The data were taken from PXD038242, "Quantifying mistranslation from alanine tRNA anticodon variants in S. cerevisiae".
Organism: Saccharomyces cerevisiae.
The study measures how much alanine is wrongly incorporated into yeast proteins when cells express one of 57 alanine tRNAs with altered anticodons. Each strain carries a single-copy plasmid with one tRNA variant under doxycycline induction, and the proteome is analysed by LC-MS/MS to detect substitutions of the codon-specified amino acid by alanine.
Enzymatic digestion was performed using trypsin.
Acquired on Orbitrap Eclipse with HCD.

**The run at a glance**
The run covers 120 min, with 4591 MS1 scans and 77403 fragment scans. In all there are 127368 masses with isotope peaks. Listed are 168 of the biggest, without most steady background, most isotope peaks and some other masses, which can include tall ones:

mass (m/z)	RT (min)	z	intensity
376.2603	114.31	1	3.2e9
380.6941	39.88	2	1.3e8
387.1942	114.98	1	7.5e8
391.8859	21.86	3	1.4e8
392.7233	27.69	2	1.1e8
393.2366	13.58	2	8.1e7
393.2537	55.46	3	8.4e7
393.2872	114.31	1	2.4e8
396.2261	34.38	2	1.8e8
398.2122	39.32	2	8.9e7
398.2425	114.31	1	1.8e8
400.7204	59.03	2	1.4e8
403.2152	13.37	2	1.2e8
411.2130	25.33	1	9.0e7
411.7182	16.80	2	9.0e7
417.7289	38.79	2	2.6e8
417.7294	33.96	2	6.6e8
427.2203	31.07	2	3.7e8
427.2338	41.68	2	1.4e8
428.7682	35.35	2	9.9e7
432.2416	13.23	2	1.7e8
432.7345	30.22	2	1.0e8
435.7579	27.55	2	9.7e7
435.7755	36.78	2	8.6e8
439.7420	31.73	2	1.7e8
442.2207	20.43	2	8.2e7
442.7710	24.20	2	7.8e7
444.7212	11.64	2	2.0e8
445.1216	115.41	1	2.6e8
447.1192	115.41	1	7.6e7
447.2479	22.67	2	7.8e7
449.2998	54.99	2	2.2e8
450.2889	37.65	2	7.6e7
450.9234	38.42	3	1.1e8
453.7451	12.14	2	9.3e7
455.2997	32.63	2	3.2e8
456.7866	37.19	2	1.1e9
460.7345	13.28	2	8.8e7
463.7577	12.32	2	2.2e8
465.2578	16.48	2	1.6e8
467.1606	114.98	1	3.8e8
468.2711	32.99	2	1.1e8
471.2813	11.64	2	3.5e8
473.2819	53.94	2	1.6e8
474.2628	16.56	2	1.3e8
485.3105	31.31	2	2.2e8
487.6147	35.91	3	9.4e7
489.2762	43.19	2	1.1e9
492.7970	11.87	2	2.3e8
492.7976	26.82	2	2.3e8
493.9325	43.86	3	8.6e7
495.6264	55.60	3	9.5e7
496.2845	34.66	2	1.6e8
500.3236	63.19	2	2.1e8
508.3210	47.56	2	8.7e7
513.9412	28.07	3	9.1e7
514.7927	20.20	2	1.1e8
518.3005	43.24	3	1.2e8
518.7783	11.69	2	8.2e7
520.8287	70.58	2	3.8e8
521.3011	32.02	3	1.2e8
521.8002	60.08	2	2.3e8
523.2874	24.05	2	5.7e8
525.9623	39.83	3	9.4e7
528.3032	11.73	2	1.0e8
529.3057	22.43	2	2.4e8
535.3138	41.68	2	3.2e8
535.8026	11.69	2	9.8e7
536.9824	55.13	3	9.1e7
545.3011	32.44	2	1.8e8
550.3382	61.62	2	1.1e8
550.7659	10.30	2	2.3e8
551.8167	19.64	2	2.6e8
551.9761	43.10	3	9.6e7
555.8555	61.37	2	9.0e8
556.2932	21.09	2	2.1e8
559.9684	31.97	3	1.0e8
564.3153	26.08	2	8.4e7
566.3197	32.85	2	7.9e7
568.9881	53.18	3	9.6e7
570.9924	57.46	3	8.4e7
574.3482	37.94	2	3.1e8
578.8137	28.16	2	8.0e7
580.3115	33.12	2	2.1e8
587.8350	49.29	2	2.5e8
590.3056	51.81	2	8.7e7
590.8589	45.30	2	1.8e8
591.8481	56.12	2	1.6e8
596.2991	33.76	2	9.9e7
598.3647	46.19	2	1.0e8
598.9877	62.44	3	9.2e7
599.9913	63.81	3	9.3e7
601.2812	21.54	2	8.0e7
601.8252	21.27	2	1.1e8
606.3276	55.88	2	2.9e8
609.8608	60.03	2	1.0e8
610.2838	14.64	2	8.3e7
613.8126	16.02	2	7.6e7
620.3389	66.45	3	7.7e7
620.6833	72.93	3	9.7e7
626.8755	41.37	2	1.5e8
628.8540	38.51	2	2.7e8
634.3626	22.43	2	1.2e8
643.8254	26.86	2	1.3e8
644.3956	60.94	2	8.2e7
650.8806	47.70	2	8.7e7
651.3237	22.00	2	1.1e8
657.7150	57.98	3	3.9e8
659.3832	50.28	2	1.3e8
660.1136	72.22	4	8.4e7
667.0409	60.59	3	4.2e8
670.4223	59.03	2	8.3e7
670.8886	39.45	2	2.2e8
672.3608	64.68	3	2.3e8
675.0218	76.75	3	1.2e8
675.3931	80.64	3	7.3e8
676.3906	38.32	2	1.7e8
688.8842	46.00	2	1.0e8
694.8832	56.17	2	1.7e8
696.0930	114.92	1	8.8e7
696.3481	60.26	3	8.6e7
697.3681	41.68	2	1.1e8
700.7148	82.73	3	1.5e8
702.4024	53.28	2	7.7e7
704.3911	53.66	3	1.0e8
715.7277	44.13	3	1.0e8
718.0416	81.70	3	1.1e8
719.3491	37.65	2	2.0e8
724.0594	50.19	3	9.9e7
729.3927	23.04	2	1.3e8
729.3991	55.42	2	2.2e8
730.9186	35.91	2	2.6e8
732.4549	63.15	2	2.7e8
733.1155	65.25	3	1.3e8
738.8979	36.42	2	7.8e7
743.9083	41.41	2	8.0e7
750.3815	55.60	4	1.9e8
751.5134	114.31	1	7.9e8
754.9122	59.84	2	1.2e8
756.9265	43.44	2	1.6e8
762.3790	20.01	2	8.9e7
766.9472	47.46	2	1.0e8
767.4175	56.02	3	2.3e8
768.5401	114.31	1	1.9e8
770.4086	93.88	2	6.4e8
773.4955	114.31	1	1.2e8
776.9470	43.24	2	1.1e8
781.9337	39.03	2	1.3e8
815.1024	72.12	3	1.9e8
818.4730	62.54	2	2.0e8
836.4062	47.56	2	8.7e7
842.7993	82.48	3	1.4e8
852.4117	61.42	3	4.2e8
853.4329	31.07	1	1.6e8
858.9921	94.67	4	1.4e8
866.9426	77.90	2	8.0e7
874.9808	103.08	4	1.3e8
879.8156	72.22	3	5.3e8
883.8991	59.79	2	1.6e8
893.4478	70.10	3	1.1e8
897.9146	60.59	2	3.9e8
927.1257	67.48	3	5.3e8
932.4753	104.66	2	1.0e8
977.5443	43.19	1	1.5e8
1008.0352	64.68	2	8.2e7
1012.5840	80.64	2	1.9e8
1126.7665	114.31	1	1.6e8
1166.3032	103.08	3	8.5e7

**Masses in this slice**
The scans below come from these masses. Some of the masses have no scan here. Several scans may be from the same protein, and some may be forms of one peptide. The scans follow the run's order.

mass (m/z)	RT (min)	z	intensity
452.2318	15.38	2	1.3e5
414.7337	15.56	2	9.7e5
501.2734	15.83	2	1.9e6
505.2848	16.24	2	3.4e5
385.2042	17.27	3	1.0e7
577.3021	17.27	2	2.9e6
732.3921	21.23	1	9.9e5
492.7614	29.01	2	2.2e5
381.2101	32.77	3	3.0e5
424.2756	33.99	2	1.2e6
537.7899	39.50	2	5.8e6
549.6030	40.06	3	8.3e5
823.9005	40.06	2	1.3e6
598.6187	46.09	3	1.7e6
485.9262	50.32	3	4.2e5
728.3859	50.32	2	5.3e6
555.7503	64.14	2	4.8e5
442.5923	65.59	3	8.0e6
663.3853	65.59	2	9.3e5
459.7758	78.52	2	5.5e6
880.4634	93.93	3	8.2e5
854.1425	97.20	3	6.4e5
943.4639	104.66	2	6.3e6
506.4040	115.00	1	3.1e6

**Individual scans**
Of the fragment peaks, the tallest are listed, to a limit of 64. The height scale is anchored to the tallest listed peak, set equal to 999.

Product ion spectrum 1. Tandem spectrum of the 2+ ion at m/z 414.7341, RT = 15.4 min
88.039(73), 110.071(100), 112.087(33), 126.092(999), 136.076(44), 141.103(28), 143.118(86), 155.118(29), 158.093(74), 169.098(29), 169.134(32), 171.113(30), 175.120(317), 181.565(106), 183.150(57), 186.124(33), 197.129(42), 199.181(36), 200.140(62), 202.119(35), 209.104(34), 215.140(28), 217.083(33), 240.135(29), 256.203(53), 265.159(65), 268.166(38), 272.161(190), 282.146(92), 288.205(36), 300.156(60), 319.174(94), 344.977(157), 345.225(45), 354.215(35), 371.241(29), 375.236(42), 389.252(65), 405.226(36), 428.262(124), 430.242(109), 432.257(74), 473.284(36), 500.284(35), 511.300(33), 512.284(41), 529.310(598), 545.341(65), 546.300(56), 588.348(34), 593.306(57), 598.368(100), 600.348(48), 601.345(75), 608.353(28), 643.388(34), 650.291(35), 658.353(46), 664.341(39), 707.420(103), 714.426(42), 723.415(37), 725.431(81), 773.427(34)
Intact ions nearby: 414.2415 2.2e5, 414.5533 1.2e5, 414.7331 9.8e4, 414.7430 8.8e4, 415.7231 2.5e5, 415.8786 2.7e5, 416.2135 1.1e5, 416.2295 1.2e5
Identified fragments:
- 175.120: y1
- 319.174: y3
- 432.257: y4
- 529.310: y5
- 265.159: y5^2
- 658.353: y6
- 300.156: b2
- 158.093: y1-NH3
- 511.300: y5-H2O
- 512.284: y5-NH3
- 282.146: b2-H2O
- 143.118: a1
- 272.161: a2
- 268.166: internal PLG
- 112.087: Imm-R-NH3
- 126.092: Imm-K(ac)-NH3
Suggested sequence: K(ac)EPLGSR - 0.95

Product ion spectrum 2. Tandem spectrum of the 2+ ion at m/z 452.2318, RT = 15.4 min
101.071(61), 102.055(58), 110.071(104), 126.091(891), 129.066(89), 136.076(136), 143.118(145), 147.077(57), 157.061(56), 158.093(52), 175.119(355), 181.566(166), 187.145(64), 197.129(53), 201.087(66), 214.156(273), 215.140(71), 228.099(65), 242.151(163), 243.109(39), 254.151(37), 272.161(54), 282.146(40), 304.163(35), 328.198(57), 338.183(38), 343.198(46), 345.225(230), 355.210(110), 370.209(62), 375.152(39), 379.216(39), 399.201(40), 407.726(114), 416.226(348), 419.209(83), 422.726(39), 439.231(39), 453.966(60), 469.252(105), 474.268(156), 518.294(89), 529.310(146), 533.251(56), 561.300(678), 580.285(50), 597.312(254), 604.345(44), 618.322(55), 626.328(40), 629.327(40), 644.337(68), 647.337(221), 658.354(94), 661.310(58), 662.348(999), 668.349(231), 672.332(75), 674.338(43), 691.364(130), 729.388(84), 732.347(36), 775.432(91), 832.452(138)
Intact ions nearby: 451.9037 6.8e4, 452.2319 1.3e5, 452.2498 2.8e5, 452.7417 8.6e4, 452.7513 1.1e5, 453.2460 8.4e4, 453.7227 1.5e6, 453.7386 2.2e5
Identified fragments:
- 175.119: y1
- 416.226: y4
- 529.310: y5
- 658.354: y6
- 729.388: y7
- 375.152: b4
- 158.093: y1-NH3
- 399.201: y4-NH3
- 157.061: b2-H2O
- 228.099: b3-H2O
- 147.077: a2
- 102.055: Imm-E
Suggested sequence: SSAELPSGR - 0.99

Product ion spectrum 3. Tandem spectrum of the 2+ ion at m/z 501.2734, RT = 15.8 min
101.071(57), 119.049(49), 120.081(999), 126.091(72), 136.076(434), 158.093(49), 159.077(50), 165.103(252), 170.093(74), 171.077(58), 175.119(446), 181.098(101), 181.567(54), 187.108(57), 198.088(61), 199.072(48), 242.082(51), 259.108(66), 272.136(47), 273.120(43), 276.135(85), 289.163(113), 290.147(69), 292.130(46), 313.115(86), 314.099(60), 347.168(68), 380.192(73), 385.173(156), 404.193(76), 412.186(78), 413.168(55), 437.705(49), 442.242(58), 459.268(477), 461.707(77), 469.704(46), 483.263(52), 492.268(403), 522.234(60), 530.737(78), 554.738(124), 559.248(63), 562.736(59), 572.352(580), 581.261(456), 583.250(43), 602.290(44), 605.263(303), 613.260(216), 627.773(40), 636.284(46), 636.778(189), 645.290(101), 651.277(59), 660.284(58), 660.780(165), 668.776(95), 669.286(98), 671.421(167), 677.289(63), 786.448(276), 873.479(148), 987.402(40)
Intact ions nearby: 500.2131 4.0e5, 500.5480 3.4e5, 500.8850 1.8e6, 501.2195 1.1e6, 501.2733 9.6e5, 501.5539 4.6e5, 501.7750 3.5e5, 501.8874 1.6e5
Identified fragments:
- 175.119: y1
- 289.163: y2
- 459.268: y3
- 572.352: y4
- 671.421: y5
- 786.448: y6
- 873.479: y7
- 158.093: y1-NH3
- 272.136: y2-NH3
- 442.242: y3-NH3
- 198.088: b2-H2O
- 199.072: b2-NH3
- 313.115: b3-H2O
- 314.099: b3-NH3
- 412.186: b4-H2O
- 413.168: b4-NH3
- 101.071: a1
- 492.268: prec-H2O^2
- 126.091: Imm-K(ac)-NH3
Suggested sequence: QSDVIK(ac)NR - 0.99

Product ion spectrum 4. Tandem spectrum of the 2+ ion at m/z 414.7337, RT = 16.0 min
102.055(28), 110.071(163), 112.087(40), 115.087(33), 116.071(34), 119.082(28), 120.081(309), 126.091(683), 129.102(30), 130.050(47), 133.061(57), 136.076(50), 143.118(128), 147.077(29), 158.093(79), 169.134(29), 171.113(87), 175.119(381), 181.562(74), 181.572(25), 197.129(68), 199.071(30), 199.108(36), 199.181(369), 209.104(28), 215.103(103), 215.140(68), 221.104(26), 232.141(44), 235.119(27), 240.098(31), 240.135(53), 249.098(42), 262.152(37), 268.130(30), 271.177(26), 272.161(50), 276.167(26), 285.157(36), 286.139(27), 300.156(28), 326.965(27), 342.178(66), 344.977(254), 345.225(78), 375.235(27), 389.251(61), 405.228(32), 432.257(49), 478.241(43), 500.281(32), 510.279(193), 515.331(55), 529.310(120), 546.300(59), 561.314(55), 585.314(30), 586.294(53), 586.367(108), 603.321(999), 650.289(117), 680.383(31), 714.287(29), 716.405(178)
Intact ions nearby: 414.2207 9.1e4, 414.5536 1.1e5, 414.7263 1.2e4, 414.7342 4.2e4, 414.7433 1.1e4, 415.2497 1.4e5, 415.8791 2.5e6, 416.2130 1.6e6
The same precursor as scan 1. Recurring here: scan 1's b2, y1, y4 and y5.
Identified fragments:
- 175.119: y1
- 262.152: y2
- 432.257: y4
- 529.310: y5
- 300.156: b2
- 158.093: y1-NH3
- 143.118: a1
- 272.161: a2
- 102.055: Imm-E
- 112.087: Imm-R-NH3
- 126.091: Imm-K(ac)-NH3
Suggested sequence: K(ac)EPLGSR - 0.90

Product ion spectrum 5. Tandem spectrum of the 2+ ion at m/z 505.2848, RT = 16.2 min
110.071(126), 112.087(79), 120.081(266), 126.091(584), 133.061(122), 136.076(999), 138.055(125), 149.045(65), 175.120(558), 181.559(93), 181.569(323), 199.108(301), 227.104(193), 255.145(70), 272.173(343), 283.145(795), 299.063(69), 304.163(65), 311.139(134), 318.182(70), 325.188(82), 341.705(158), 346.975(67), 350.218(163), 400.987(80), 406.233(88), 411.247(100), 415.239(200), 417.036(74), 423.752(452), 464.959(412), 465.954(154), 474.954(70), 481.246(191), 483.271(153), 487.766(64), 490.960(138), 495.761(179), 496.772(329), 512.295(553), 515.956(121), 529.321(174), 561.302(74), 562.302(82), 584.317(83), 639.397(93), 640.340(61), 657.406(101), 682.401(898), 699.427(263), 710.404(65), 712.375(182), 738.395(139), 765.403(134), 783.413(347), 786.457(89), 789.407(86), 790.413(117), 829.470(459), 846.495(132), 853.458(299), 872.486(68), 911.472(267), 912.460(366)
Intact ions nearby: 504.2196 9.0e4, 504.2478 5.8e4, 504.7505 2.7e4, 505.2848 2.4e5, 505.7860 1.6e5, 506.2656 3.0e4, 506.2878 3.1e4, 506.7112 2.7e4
Identified fragments:
- 175.120: y1
- 272.173: y2
- 529.321: y4
- 699.427: y5
- 350.218: y5^2
- 846.495: y6
- 423.752: y6^2
- 311.139: b2
- 481.246: b3
- 738.395: b5
- 255.145: y2-NH3
- 411.247: y3-NH3
- 512.295: y4-NH3
- 682.401: y5-NH3
- 341.705: y5-NH3^2
- 829.470: y6-NH3
- 415.239: y6-NH3^2
- 283.145: a2
- 710.404: a5
- 496.772: prec-NH3^2
- 318.182: internal FK(ac)
- 112.087: Imm-R-NH3
- 120.081: Imm-F
- 126.091: Imm-K(ac)-NH3
- 136.076: Imm-Y
Suggested sequence: YFK(ac)TRPR - 0.99

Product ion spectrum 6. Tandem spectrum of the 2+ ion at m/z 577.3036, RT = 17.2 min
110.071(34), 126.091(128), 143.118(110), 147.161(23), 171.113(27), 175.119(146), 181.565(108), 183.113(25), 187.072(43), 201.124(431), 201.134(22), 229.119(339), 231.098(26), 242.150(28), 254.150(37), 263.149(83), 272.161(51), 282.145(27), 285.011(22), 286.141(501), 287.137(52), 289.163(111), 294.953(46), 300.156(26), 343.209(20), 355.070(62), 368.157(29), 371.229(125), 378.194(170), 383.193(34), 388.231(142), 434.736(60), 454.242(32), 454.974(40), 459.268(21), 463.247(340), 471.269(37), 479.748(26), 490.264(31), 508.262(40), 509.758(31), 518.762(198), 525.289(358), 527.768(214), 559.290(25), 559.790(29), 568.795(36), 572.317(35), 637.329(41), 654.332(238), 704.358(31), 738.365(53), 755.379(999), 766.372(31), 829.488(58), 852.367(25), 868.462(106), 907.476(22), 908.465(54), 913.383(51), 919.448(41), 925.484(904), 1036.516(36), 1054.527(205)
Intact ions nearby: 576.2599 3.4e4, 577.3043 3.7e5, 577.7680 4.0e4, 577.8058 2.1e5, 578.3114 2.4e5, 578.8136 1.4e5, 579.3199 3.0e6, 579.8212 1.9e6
Identified fragments:
- 175.119: y1
- 289.163: y2
- 388.231: y3
- 525.289: y4
- 654.332: y5
- 755.379: y6
- 378.194: y6^2
- 868.462: y7
- 434.736: y7^2
- 925.484: y8
- 463.247: y8^2
- 1054.527: y9
- 527.768: y9^2
- 229.119: b2
- 286.141: b3
- 766.372: b7
- 508.262: y4-NH3
- 907.476: y8-H2O
- 908.465: y8-NH3
- 454.242: y8-H2O^2
- 1036.516: y9-H2O
- 518.762: y9-H2O^2
- 201.124: a2
- 143.118: internal GI-CO
- 171.113: internal GI
- 187.072: internal EG
- 231.098: internal TE
- 254.150: internal GIT-H2O
- 272.161: internal GIT
- 282.145: internal EGI-H2O
- 300.156: internal EGI
- 368.157: internal TEH
- 110.071: Imm-H
Suggested sequence: VEGITEHVNR - 0.99

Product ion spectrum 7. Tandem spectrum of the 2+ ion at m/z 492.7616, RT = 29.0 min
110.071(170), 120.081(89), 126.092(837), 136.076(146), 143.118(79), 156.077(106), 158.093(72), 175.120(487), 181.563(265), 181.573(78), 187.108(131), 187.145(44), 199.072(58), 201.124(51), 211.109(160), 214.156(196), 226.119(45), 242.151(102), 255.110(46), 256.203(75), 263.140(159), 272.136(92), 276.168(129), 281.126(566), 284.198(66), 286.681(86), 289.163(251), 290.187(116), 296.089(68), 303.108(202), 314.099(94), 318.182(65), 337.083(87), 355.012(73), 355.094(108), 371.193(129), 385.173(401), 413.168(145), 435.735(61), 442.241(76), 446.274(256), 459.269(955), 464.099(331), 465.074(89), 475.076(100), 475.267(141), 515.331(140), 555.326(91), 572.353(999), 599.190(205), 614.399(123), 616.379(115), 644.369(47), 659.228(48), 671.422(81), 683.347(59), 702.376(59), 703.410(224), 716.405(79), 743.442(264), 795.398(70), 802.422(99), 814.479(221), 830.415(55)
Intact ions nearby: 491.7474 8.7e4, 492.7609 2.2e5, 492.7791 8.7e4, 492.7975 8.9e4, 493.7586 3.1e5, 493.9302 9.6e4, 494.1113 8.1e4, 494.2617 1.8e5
Against scan 3, this peptide measures about 17.02 Da lighter. Recurring here: scan 3's y1, y2, y3, y4 and y5.
Identified fragments:
- 175.120: y1
- 289.163: y2
- 459.269: y3
- 572.353: y4
- 286.681: y4^2
- 671.422: y5
- 199.072: b2
- 314.099: b3
- 413.168: b4
- 158.093: y1-NH3
- 272.136: y2-NH3
- 442.241: y3-NH3
- 555.326: y4-NH3
- 296.089: b3-H2O
- 385.173: a4
- 126.092: Imm-K(ac)-NH3
- 143.118: Imm-K(ac)
Suggested sequence: (pyro)-QSDVIK(ac)NR - 0.99

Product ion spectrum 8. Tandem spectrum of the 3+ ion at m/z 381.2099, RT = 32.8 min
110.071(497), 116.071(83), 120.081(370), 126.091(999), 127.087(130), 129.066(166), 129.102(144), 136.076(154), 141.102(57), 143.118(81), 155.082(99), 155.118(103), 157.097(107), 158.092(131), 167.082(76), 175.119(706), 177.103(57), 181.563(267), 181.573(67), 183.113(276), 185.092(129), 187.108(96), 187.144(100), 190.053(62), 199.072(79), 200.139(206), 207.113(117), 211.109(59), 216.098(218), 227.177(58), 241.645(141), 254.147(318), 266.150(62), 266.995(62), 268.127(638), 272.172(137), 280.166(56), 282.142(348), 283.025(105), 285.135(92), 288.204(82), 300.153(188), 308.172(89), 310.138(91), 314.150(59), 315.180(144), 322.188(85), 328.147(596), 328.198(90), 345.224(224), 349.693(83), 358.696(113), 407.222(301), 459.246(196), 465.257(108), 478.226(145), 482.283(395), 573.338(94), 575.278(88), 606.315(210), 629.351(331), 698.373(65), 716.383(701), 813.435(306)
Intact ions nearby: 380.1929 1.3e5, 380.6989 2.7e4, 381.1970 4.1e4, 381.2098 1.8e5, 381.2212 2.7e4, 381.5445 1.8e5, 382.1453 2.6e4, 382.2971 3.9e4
Identified fragments:
- 175.119: y1
- 345.224: y2
- 482.283: y3
- 241.645: y3^2
- 629.351: y4
- 315.180: y4^2
- 716.383: y5
- 358.696: y5^2
- 813.435: y6
- 407.222: y6^2
- 216.098: b2
- 158.092: y1-NH3
- 328.198: y2-NH3
- 465.257: y3-NH3
- 698.373: y5-H2O
- 349.693: y5-H2O^2
- 199.072: b2-NH3
- 157.097: internal PS-CO
- 167.082: internal PS-H2O
- 185.092: internal PS
- 285.135: internal FH
- 308.172: internal HK(ac)
- 110.071: Imm-H
- 120.081: Imm-F
- 126.091: Imm-K(ac)-NH3
- 143.118: Imm-K(ac)
Suggested sequence: TNLPSFHK(ac)R - 0.99

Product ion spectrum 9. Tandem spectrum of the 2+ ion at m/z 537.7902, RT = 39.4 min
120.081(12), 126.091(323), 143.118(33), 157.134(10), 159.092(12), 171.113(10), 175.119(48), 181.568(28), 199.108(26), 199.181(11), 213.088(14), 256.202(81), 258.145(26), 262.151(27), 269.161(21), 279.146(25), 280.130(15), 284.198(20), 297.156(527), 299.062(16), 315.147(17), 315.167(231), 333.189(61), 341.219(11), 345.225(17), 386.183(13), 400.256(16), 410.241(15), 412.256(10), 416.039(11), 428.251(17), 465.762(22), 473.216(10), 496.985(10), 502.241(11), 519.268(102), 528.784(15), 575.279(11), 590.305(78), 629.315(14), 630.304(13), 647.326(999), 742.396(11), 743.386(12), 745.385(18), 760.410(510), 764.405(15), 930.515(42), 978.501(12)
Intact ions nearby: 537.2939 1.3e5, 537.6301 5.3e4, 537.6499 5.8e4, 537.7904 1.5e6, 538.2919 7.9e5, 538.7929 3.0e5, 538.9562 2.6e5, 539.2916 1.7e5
Identified fragments:
- 175.119: y1
- 262.151: y2
- 333.189: y3
- 519.268: y4
- 590.305: y5
- 647.326: y6
- 760.410: y7
- 930.515: y8
- 465.762: y8^2
- 315.167: b3
- 428.251: b4
- 742.396: b7
- 502.241: y4-NH3
- 629.315: y6-H2O
- 630.304: y6-NH3
- 743.386: y7-NH3
- 297.156: b3-H2O
- 410.241: b4-H2O
- 400.256: a4
- 528.784: prec-H2O^2
- 171.113: internal IG
- 256.202: internal K(ac)I-CO
- 258.145: internal SK(ac)
- 284.198: internal K(ac)I
- 315.147: internal GAW
- 341.219: internal K(ac)IG
- 386.183: internal GAWA
- 412.256: internal K(ac)IGA
- 126.091: Imm-K(ac)-NH3
- 143.118: Imm-K(ac)
- 159.092: Imm-W
Suggested sequence: GSK(ac)IGAWASR - 0.99

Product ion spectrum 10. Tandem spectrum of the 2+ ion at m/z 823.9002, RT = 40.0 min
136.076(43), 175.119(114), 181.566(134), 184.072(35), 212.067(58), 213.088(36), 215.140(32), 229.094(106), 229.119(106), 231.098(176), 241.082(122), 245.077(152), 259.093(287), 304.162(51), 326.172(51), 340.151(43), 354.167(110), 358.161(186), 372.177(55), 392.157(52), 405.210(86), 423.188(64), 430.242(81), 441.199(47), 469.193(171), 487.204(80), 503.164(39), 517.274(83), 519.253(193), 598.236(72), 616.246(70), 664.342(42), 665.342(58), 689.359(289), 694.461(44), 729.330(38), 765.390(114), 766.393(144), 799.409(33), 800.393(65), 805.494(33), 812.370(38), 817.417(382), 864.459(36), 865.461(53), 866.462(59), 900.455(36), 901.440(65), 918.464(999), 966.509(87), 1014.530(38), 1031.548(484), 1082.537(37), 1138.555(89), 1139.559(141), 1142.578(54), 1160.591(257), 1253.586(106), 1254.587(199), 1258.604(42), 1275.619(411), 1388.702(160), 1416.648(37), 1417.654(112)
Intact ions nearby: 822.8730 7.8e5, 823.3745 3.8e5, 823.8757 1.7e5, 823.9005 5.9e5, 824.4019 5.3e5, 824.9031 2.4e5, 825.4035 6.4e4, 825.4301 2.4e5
Identified fragments:
- 175.119: y1
- 304.162: y2
- 405.210: y3
- 519.253: y4
- 689.359: y5
- 817.417: y6
- 918.464: y7
- 1031.548: y8
- 1160.591: y9
- 1275.619: y10
- 1388.702: y11
- 259.093: b2
- 372.177: b3
- 487.204: b4
- 616.246: b5
- 729.330: b6
- 799.409: y6-H2O
- 800.393: y6-NH3
- 900.455: y7-H2O
- 901.440: y7-NH3
- 1014.530: y8-NH3
- 1142.578: y9-H2O
- 1258.604: y10-NH3
- 241.082: b2-H2O
- 354.167: b3-H2O
- 469.193: b4-H2O
- 598.236: b5-H2O
- 812.370: b7-H2O
- 231.098: a2
- 215.140: internal LT
- 229.119: internal LD
- 245.077: internal DE
- 340.151: internal ELD-H2O
- 358.161: internal ELD
Suggested sequence: EELDELTQK(ac)NTER - 0.99

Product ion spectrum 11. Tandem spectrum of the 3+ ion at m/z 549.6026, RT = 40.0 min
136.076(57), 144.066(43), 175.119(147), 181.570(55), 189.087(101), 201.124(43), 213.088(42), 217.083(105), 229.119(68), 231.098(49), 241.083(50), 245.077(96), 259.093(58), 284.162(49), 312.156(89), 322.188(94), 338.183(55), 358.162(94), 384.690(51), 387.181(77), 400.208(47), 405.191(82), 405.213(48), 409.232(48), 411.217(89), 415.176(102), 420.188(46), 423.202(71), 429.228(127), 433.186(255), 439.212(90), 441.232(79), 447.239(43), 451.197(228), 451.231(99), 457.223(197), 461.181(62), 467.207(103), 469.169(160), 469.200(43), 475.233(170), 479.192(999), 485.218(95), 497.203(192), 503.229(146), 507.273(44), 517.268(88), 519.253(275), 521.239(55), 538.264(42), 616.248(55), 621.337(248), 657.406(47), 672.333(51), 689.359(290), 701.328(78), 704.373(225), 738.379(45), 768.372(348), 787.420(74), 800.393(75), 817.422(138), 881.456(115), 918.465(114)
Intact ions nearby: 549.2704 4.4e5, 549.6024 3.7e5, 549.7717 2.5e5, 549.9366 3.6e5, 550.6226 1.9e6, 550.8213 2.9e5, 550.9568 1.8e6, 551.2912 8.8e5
The same neutral mass as scan 10, in a different charge state and at about the same time. Shared peaks include that scan's b2, b5, y1, y3, y4, y5, y6 and y7.
Identified fragments:
- 175.119: y1
- 405.213: y3
- 519.253: y4
- 689.359: y5
- 817.422: y6
- 918.465: y7
- 259.093: b2
- 616.248: b5
- 800.393: y6-NH3
- 400.208: y6-H2O^2
- 507.273: y8-H2O^2
- 241.083: b2-H2O
- 231.098: a2
- 358.162: internal ELD
Suggested sequence: EELDELTQK(ac)NTER - 0.99

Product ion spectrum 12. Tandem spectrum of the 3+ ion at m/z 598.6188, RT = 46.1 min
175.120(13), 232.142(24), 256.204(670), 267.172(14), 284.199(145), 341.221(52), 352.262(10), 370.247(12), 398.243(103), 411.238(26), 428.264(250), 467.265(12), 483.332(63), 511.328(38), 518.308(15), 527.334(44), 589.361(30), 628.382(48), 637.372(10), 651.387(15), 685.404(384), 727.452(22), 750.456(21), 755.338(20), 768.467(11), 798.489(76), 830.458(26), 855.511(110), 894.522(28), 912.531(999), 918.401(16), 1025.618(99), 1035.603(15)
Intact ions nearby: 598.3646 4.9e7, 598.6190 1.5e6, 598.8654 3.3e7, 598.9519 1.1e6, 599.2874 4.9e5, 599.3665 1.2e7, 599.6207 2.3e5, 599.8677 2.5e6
Identified fragments:
- 175.120: y1
- 755.338: y7
- 918.401: y8
Suggested sequence: (ac)-ADAATKYIYGGSESYR - 0.30; ADAATK(ac)YIYGGSESYR - 0.30; something else - 0.40
The doubt is over which residue is modified.

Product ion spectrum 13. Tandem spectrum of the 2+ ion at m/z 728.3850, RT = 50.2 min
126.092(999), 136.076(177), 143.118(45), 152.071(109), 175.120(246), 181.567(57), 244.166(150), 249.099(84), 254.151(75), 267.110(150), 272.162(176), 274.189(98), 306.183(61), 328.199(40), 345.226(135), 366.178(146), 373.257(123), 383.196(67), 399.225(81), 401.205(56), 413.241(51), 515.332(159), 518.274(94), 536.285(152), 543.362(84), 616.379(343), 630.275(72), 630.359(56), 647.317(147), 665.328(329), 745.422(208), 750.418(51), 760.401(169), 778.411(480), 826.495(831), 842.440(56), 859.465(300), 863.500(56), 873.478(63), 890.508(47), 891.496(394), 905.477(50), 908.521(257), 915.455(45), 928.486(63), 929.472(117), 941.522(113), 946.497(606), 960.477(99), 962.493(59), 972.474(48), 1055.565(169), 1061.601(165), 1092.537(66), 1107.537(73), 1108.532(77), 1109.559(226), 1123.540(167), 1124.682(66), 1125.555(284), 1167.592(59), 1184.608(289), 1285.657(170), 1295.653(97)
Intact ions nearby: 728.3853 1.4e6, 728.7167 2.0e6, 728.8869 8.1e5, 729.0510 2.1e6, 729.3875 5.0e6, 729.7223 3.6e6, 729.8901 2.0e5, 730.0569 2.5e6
Identified fragments:
- 175.120: y1
- 274.189: y2
- 373.257: y3
- 543.362: y4
- 826.495: y6
- 941.522: y7
- 1055.565: y8
- 1184.608: y9
- 1285.657: y10
- 272.162: b2
- 401.205: b3
- 630.275: b5
- 1167.592: y9-NH3
- 254.151: b2-H2O
- 383.196: b3-H2O
- 143.118: a1
- 244.166: a2
- 126.092: Imm-K(ac)-NH3
Suggested sequence: K(ac)TENDPWK(ac)VVR - 0.90

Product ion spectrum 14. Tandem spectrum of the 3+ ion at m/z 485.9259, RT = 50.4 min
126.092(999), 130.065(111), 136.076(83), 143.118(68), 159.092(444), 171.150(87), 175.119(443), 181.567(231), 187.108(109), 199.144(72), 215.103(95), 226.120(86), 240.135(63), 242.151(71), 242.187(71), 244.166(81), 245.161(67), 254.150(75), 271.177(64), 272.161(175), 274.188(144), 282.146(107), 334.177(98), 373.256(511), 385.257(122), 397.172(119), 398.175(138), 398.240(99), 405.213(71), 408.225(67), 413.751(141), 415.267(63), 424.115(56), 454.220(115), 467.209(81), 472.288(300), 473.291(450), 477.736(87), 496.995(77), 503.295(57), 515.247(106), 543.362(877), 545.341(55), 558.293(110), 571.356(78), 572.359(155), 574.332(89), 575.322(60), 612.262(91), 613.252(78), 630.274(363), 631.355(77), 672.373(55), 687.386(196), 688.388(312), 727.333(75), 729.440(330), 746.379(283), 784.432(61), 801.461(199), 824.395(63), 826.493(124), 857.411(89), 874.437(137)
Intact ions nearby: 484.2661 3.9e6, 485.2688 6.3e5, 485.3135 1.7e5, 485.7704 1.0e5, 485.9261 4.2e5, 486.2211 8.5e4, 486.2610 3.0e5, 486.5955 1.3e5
The same neutral mass as scan 13, at another charge and at about the same time. Recurring here: that scan's b2, b5, y1, y2, y3, y4 and y6.
Identified fragments:
- 175.119: y1
- 274.188: y2
- 373.256: y3
- 543.362: y4
- 729.440: y5
- 826.493: y6
- 413.751: y6^2
- 272.161: b2
- 515.247: b4
- 630.274: b5
- 727.333: b6
- 254.150: b2-H2O
- 612.262: b5-H2O
- 613.252: b5-NH3
- 143.118: a1
- 244.166: a2
- 126.092: Imm-K(ac)-NH3
- 159.092: Imm-W
Suggested sequence: K(ac)TENDPWK(ac)VVR - 0.85; something else - 0.15

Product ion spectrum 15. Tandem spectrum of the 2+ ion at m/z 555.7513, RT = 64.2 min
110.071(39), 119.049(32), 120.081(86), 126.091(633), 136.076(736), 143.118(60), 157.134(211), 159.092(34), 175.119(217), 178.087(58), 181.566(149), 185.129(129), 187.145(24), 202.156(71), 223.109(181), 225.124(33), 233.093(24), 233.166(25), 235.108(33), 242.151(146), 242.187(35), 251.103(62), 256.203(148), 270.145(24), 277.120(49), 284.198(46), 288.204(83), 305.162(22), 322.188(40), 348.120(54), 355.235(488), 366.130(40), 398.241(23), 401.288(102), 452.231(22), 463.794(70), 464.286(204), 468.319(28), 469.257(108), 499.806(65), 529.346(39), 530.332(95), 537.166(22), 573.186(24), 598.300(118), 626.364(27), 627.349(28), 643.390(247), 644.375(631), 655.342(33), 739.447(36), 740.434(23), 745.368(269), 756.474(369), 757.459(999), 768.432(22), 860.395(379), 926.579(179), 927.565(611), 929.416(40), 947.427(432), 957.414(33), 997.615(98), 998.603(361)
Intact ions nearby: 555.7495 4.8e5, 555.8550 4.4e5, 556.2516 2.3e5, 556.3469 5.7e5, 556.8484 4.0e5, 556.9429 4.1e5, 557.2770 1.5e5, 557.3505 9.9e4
Identified fragments:
- 175.119: y1
- 322.188: y2
- 469.257: y3
- 598.300: y4
- 745.368: y5
- 860.395: y6
- 947.427: y7
- 251.103: b2
- 366.130: b3
- 305.162: y2-NH3
- 452.231: y3-NH3
- 929.416: y7-H2O
- 233.093: b2-H2O
- 348.120: b3-H2O
- 223.109: a2
- 120.081: Imm-F
- 136.076: Imm-Y
Suggested sequence: YSDFEFFR - 0.99

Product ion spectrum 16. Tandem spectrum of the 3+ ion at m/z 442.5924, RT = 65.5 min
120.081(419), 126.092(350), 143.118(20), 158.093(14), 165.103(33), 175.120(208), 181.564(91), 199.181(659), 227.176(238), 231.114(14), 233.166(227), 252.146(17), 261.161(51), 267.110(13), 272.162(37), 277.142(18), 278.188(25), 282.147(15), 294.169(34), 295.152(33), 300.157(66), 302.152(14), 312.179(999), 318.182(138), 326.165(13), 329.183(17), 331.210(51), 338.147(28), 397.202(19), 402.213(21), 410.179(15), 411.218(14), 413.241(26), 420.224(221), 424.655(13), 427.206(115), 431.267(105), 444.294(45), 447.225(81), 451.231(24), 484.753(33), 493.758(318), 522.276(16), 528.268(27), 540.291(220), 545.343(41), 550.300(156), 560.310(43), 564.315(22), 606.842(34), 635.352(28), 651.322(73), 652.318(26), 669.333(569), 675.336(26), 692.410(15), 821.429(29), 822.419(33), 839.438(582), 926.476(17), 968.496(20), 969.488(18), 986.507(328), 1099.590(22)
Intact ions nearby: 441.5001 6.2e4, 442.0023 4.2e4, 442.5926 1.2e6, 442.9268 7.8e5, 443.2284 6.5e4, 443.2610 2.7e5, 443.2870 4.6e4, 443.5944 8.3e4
Identified fragments:
- 175.120: y1
- 312.179: y2
- 427.206: y3
- 540.291: y4
- 669.333: y5
- 839.438: y6
- 420.224: y6^2
- 986.507: y7
- 493.758: y7^2
- 1099.590: y8
- 550.300: y8^2
- 606.842: y9^2
- 227.176: b2
- 158.093: y1-NH3
- 294.169: y2-H2O
- 295.152: y2-NH3
- 410.179: y3-NH3
- 522.276: y4-H2O
- 651.322: y5-H2O
- 326.165: y5-H2O^2
- 821.429: y6-H2O
- 822.419: y6-NH3
- 411.218: y6-H2O^2
- 968.496: y7-H2O
- 969.488: y7-NH3
- 484.753: y7-H2O^2
- 199.181: a2
- 233.166: internal LF-CO
- 261.161: internal LF
- 272.162: internal K(ac)E-CO
- 282.147: internal K(ac)E-H2O
- 300.157: internal K(ac)E
- 318.182: internal FK(ac)
- 413.241: internal K(ac)EL
- 431.267: internal LFK(ac)
- 447.225: internal FK(ac)E
- 528.268: internal K(ac)ELD
- 560.310: internal LFK(ac)E
- 120.081: Imm-F
- 126.092: Imm-K(ac)-NH3
- 143.118: Imm-K(ac)
Suggested sequence: ILLFK(ac)ELDHR - 0.99

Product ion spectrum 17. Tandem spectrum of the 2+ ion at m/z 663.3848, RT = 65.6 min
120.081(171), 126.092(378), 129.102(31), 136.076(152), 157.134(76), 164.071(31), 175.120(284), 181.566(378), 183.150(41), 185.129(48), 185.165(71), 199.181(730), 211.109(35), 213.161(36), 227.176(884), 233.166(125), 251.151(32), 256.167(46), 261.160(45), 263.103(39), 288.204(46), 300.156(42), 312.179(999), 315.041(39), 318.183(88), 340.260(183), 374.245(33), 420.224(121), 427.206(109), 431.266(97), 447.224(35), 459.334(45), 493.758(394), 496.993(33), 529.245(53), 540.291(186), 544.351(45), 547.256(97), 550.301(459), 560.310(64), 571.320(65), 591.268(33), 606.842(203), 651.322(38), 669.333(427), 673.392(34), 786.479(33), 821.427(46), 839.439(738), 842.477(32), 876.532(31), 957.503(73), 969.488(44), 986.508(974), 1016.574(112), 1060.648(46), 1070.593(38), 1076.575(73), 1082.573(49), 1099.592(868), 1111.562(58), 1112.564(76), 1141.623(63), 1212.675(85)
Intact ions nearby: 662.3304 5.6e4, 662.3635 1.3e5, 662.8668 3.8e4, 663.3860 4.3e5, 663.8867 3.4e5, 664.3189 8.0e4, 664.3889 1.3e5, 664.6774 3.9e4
Same neutral mass as scan 16, in a different charge state and at about the same time. Shared peaks include scan 16's y5, y6, y6^2, y7, y7^2, y8, y8^2 and y9^2.
Identified fragments:
- 175.120: y1
- 312.179: y2
- 427.206: y3
- 540.291: y4
- 669.333: y5
- 839.439: y6
- 420.224: y6^2
- 986.508: y7
- 493.758: y7^2
- 1099.592: y8
- 550.301: y8^2
- 1212.675: y9
- 606.842: y9^2
- 227.176: b2
- 340.260: b3
- 786.479: b6
- 651.322: y5-H2O
- 821.427: y6-H2O
- 969.488: y7-NH3
- 1082.573: y8-NH3
- 199.181: a2
- 233.166: internal LF-CO
- 261.160: internal LF
- 300.156: internal K(ac)E
- 318.183: internal FK(ac)
- 374.245: internal LLF
- 431.266: internal LFK(ac)
- 447.224: internal FK(ac)E
- 544.351: internal LLFK(ac)
- 560.310: internal LFK(ac)E
- 120.081: Imm-F
- 126.092: Imm-K(ac)-NH3
Suggested sequence: ILLFK(ac)ELDHR - 0.99

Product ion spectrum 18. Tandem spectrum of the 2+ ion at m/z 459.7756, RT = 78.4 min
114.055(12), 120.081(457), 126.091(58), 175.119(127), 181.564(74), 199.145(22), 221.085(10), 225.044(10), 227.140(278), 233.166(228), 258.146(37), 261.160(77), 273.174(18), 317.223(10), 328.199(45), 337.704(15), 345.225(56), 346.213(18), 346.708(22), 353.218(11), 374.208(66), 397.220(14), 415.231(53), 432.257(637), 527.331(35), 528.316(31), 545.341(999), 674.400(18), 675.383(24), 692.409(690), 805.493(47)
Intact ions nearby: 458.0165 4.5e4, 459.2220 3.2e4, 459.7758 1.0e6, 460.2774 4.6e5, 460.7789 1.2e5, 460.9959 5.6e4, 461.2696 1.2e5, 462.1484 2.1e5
Identified fragments:
- 175.119: y1
- 345.225: y2
- 432.257: y3
- 545.341: y4
- 273.174: y4^2
- 692.409: y5
- 346.708: y5^2
- 805.493: y6
- 114.055: b1
- 227.140: b2
- 374.208: b3
- 328.199: y2-NH3
- 415.231: y3-NH3
- 527.331: y4-H2O
- 528.316: y4-NH3
- 674.400: y5-H2O
- 675.383: y5-NH3
- 337.704: y5-H2O^2
- 199.145: a2
- 346.213: a3
- 233.166: internal LF-CO
- 258.146: internal SK(ac)
- 261.160: internal LF
- 120.081: Imm-F
- 126.091: Imm-K(ac)-NH3
Suggested sequence: (ac)-ALFLSK(ac)R - 0.70; (ac)-AIFLSK(ac)R - 0.30
Leucine and isoleucine cannot be told apart here.

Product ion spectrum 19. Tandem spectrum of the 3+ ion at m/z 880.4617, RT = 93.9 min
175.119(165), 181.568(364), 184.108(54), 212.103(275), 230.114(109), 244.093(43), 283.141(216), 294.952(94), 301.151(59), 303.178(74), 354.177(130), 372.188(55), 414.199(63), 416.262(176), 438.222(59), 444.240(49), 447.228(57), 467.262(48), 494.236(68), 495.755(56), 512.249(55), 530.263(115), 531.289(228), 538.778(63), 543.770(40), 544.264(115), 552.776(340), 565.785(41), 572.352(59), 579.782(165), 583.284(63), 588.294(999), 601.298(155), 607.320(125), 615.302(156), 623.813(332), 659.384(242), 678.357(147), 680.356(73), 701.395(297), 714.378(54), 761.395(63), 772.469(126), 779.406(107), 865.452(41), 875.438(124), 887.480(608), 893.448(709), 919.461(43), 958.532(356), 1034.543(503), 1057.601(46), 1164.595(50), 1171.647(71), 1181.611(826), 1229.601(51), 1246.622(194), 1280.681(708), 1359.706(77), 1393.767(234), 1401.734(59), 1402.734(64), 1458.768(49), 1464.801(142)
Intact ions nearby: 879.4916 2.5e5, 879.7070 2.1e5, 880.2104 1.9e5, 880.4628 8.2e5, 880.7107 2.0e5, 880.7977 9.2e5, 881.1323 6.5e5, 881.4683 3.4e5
Identified fragments:
- 175.119: y1
- 303.178: y2
- 416.262: y3
- 531.289: y4
- 701.395: y5
- 887.480: y6
- 444.240: y6^2
- 1034.543: y7
- 1181.611: y8
- 1280.681: y9
- 1393.767: y10
- 1464.801: y11
- 494.236: b4
- 607.320: b5
- 678.357: b6
- 779.406: b7
- 893.448: b8
- 447.228: b8^2
- 495.755: b9^2
- 552.776: b10^2
- 588.294: b11^2
- 1246.622: b12
- 623.813: b12^2
- 1359.706: b13
- 680.356: b13^2
- 1458.768: b14
- 1164.595: y8-NH3
- 865.452: y14-NH3^2
- 761.395: b7-H2O
- 875.438: b8-H2O
- 438.222: b8-H2O^2
- 543.770: b10-H2O^2
- 544.264: b10-NH3^2
- 579.782: b11-NH3^2
- 1229.601: b12-NH3
- 615.302: b12-NH3^2
- 184.108: internal NP-CO
- 212.103: internal NP
- 283.141: internal PNA
- 354.177: internal PNAA
- 467.262: internal PNAAI
Suggested sequence: K(ac)AHDIATNPNAAIVFFWK(ac)DLQR - 0.90

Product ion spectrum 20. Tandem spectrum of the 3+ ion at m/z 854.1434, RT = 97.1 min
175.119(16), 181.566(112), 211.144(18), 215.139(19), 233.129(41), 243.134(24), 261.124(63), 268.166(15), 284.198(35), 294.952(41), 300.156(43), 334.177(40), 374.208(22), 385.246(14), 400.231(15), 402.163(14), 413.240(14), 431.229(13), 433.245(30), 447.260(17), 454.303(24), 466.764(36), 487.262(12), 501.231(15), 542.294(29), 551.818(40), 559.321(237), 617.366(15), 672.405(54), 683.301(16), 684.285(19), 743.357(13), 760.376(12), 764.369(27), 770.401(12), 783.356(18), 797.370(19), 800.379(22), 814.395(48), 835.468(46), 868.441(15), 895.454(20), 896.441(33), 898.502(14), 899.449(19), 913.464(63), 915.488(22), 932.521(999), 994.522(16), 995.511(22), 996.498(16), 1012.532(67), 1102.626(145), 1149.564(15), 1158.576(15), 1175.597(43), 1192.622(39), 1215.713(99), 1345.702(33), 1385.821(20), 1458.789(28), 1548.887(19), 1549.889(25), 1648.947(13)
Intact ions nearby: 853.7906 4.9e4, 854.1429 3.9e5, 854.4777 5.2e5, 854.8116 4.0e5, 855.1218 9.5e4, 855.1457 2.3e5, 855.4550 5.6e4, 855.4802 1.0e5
Identified fragments:
- 175.119: y1
- 559.321: y5
- 672.405: y6
- 835.468: y7
- 932.521: y8
- 466.764: y8^2
- 1102.626: y9
- 551.818: y9^2
- 1215.713: y10
- 1385.821: y11
- 1548.887: y12
- 243.134: b2
- 300.156: b3
- 413.240: b4
- 743.357: b7
- 814.395: b8
- 913.464: b9
- 1012.532: b10
- 1175.597: b11
- 1345.702: b12
- 1458.789: b13
- 542.294: y5-NH3
- 915.488: y8-NH3
- 797.370: b8-NH3
- 895.454: b9-H2O
- 896.441: b9-NH3
- 994.522: b10-H2O
- 995.511: b10-NH3
- 1158.576: b11-NH3
- 215.139: a2
- 385.246: a4
- 211.144: internal IP
- 233.129: internal PY-CO
- 261.124: internal PY
- 268.166: internal K(ac)P
- 284.198: internal K(ac)L
- 334.177: internal YK(ac)
- 374.208: internal PYI
- 402.163: internal TDNA
- 431.229: internal K(ac)PY
- 433.245: internal VYK(ac)
- 447.260: internal YK(ac)L
- 454.303: internal K(ac)LK(ac)
- 617.366: internal YK(ac)LK(ac)
- 1549.889: y12 isotope
Suggested sequence: IEGLTDNAVVYK(ac)LK(ac)PYIPSLSR - 0.90

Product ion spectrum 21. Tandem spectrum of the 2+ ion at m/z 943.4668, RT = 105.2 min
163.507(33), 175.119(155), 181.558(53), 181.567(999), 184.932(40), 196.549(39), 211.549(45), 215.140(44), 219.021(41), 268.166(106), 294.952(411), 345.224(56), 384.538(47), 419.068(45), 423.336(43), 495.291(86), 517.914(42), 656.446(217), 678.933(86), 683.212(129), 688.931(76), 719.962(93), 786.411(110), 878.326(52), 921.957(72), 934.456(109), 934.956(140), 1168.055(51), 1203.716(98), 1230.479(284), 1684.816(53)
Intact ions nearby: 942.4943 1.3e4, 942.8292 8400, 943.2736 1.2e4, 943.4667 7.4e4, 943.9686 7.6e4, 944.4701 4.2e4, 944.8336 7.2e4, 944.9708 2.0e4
Identified fragments: none made
Suggested sequence: unidentified

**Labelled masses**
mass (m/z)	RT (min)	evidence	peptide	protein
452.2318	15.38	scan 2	SSAELPSGR	PDX3
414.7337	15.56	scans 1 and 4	K(ac)EPLGSR	LAP2
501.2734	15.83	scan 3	QSDVIK(ac)NR	PDX3
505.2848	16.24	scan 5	YFK(ac)TRPR	PDX3
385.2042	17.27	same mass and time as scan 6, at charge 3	VEGITEHVNR	PDX3
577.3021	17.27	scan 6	VEGITEHVNR	PDX3
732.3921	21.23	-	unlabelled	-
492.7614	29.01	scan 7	(pyro)-QSDVIK(ac)NR	PDX3
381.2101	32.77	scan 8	TNLPSFHK(ac)R	SNX3
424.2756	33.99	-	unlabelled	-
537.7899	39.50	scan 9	GSK(ac)IGAWASR	PDX3
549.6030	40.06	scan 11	EELDELTQK(ac)NTER	PDX3
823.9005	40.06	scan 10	EELDELTQK(ac)NTER	PDX3
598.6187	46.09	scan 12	(ac)-ADAATKYIYGGSESYR (only a guess)	KRE2, if the peptide is right
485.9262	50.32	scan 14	K(ac)TENDPWK(ac)VVR	PDX3
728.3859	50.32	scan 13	K(ac)TENDPWK(ac)VVR	PDX3
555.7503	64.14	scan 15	YSDFEFFR	SNX3
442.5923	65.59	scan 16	ILLFK(ac)ELDHR	PDX3
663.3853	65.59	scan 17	ILLFK(ac)ELDHR	PDX3
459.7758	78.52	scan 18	(ac)-ALFLSK(ac)R (I or L uncertain)	KRE2 (or a close relative)
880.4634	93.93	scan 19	K(ac)AHDIATNPNAAIVFFWK(ac)DLQR	PDX3
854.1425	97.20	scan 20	IEGLTDNAVVYK(ac)LK(ac)PYIPSLSR	ERV29
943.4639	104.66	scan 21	unlabelled	-
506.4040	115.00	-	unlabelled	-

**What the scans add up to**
- Scans 2, 3, 5, 6, 7, 9, 10, 11, 13, 14, 16, 17 and 19: 9 peptides of Pyridoxamine 5'-phosphate oxidase (PDX3, P38075). These scans cover residues 61-69, 74-83, 96-117, 121-130, 136-173 and 215-225 of its 228 residues.
- Scans 8 and 15: 2 peptides of Sorting nexin-3 (SNX3, Q08826). These scans cover residues 66-74 and 82-89 of its 162 residues.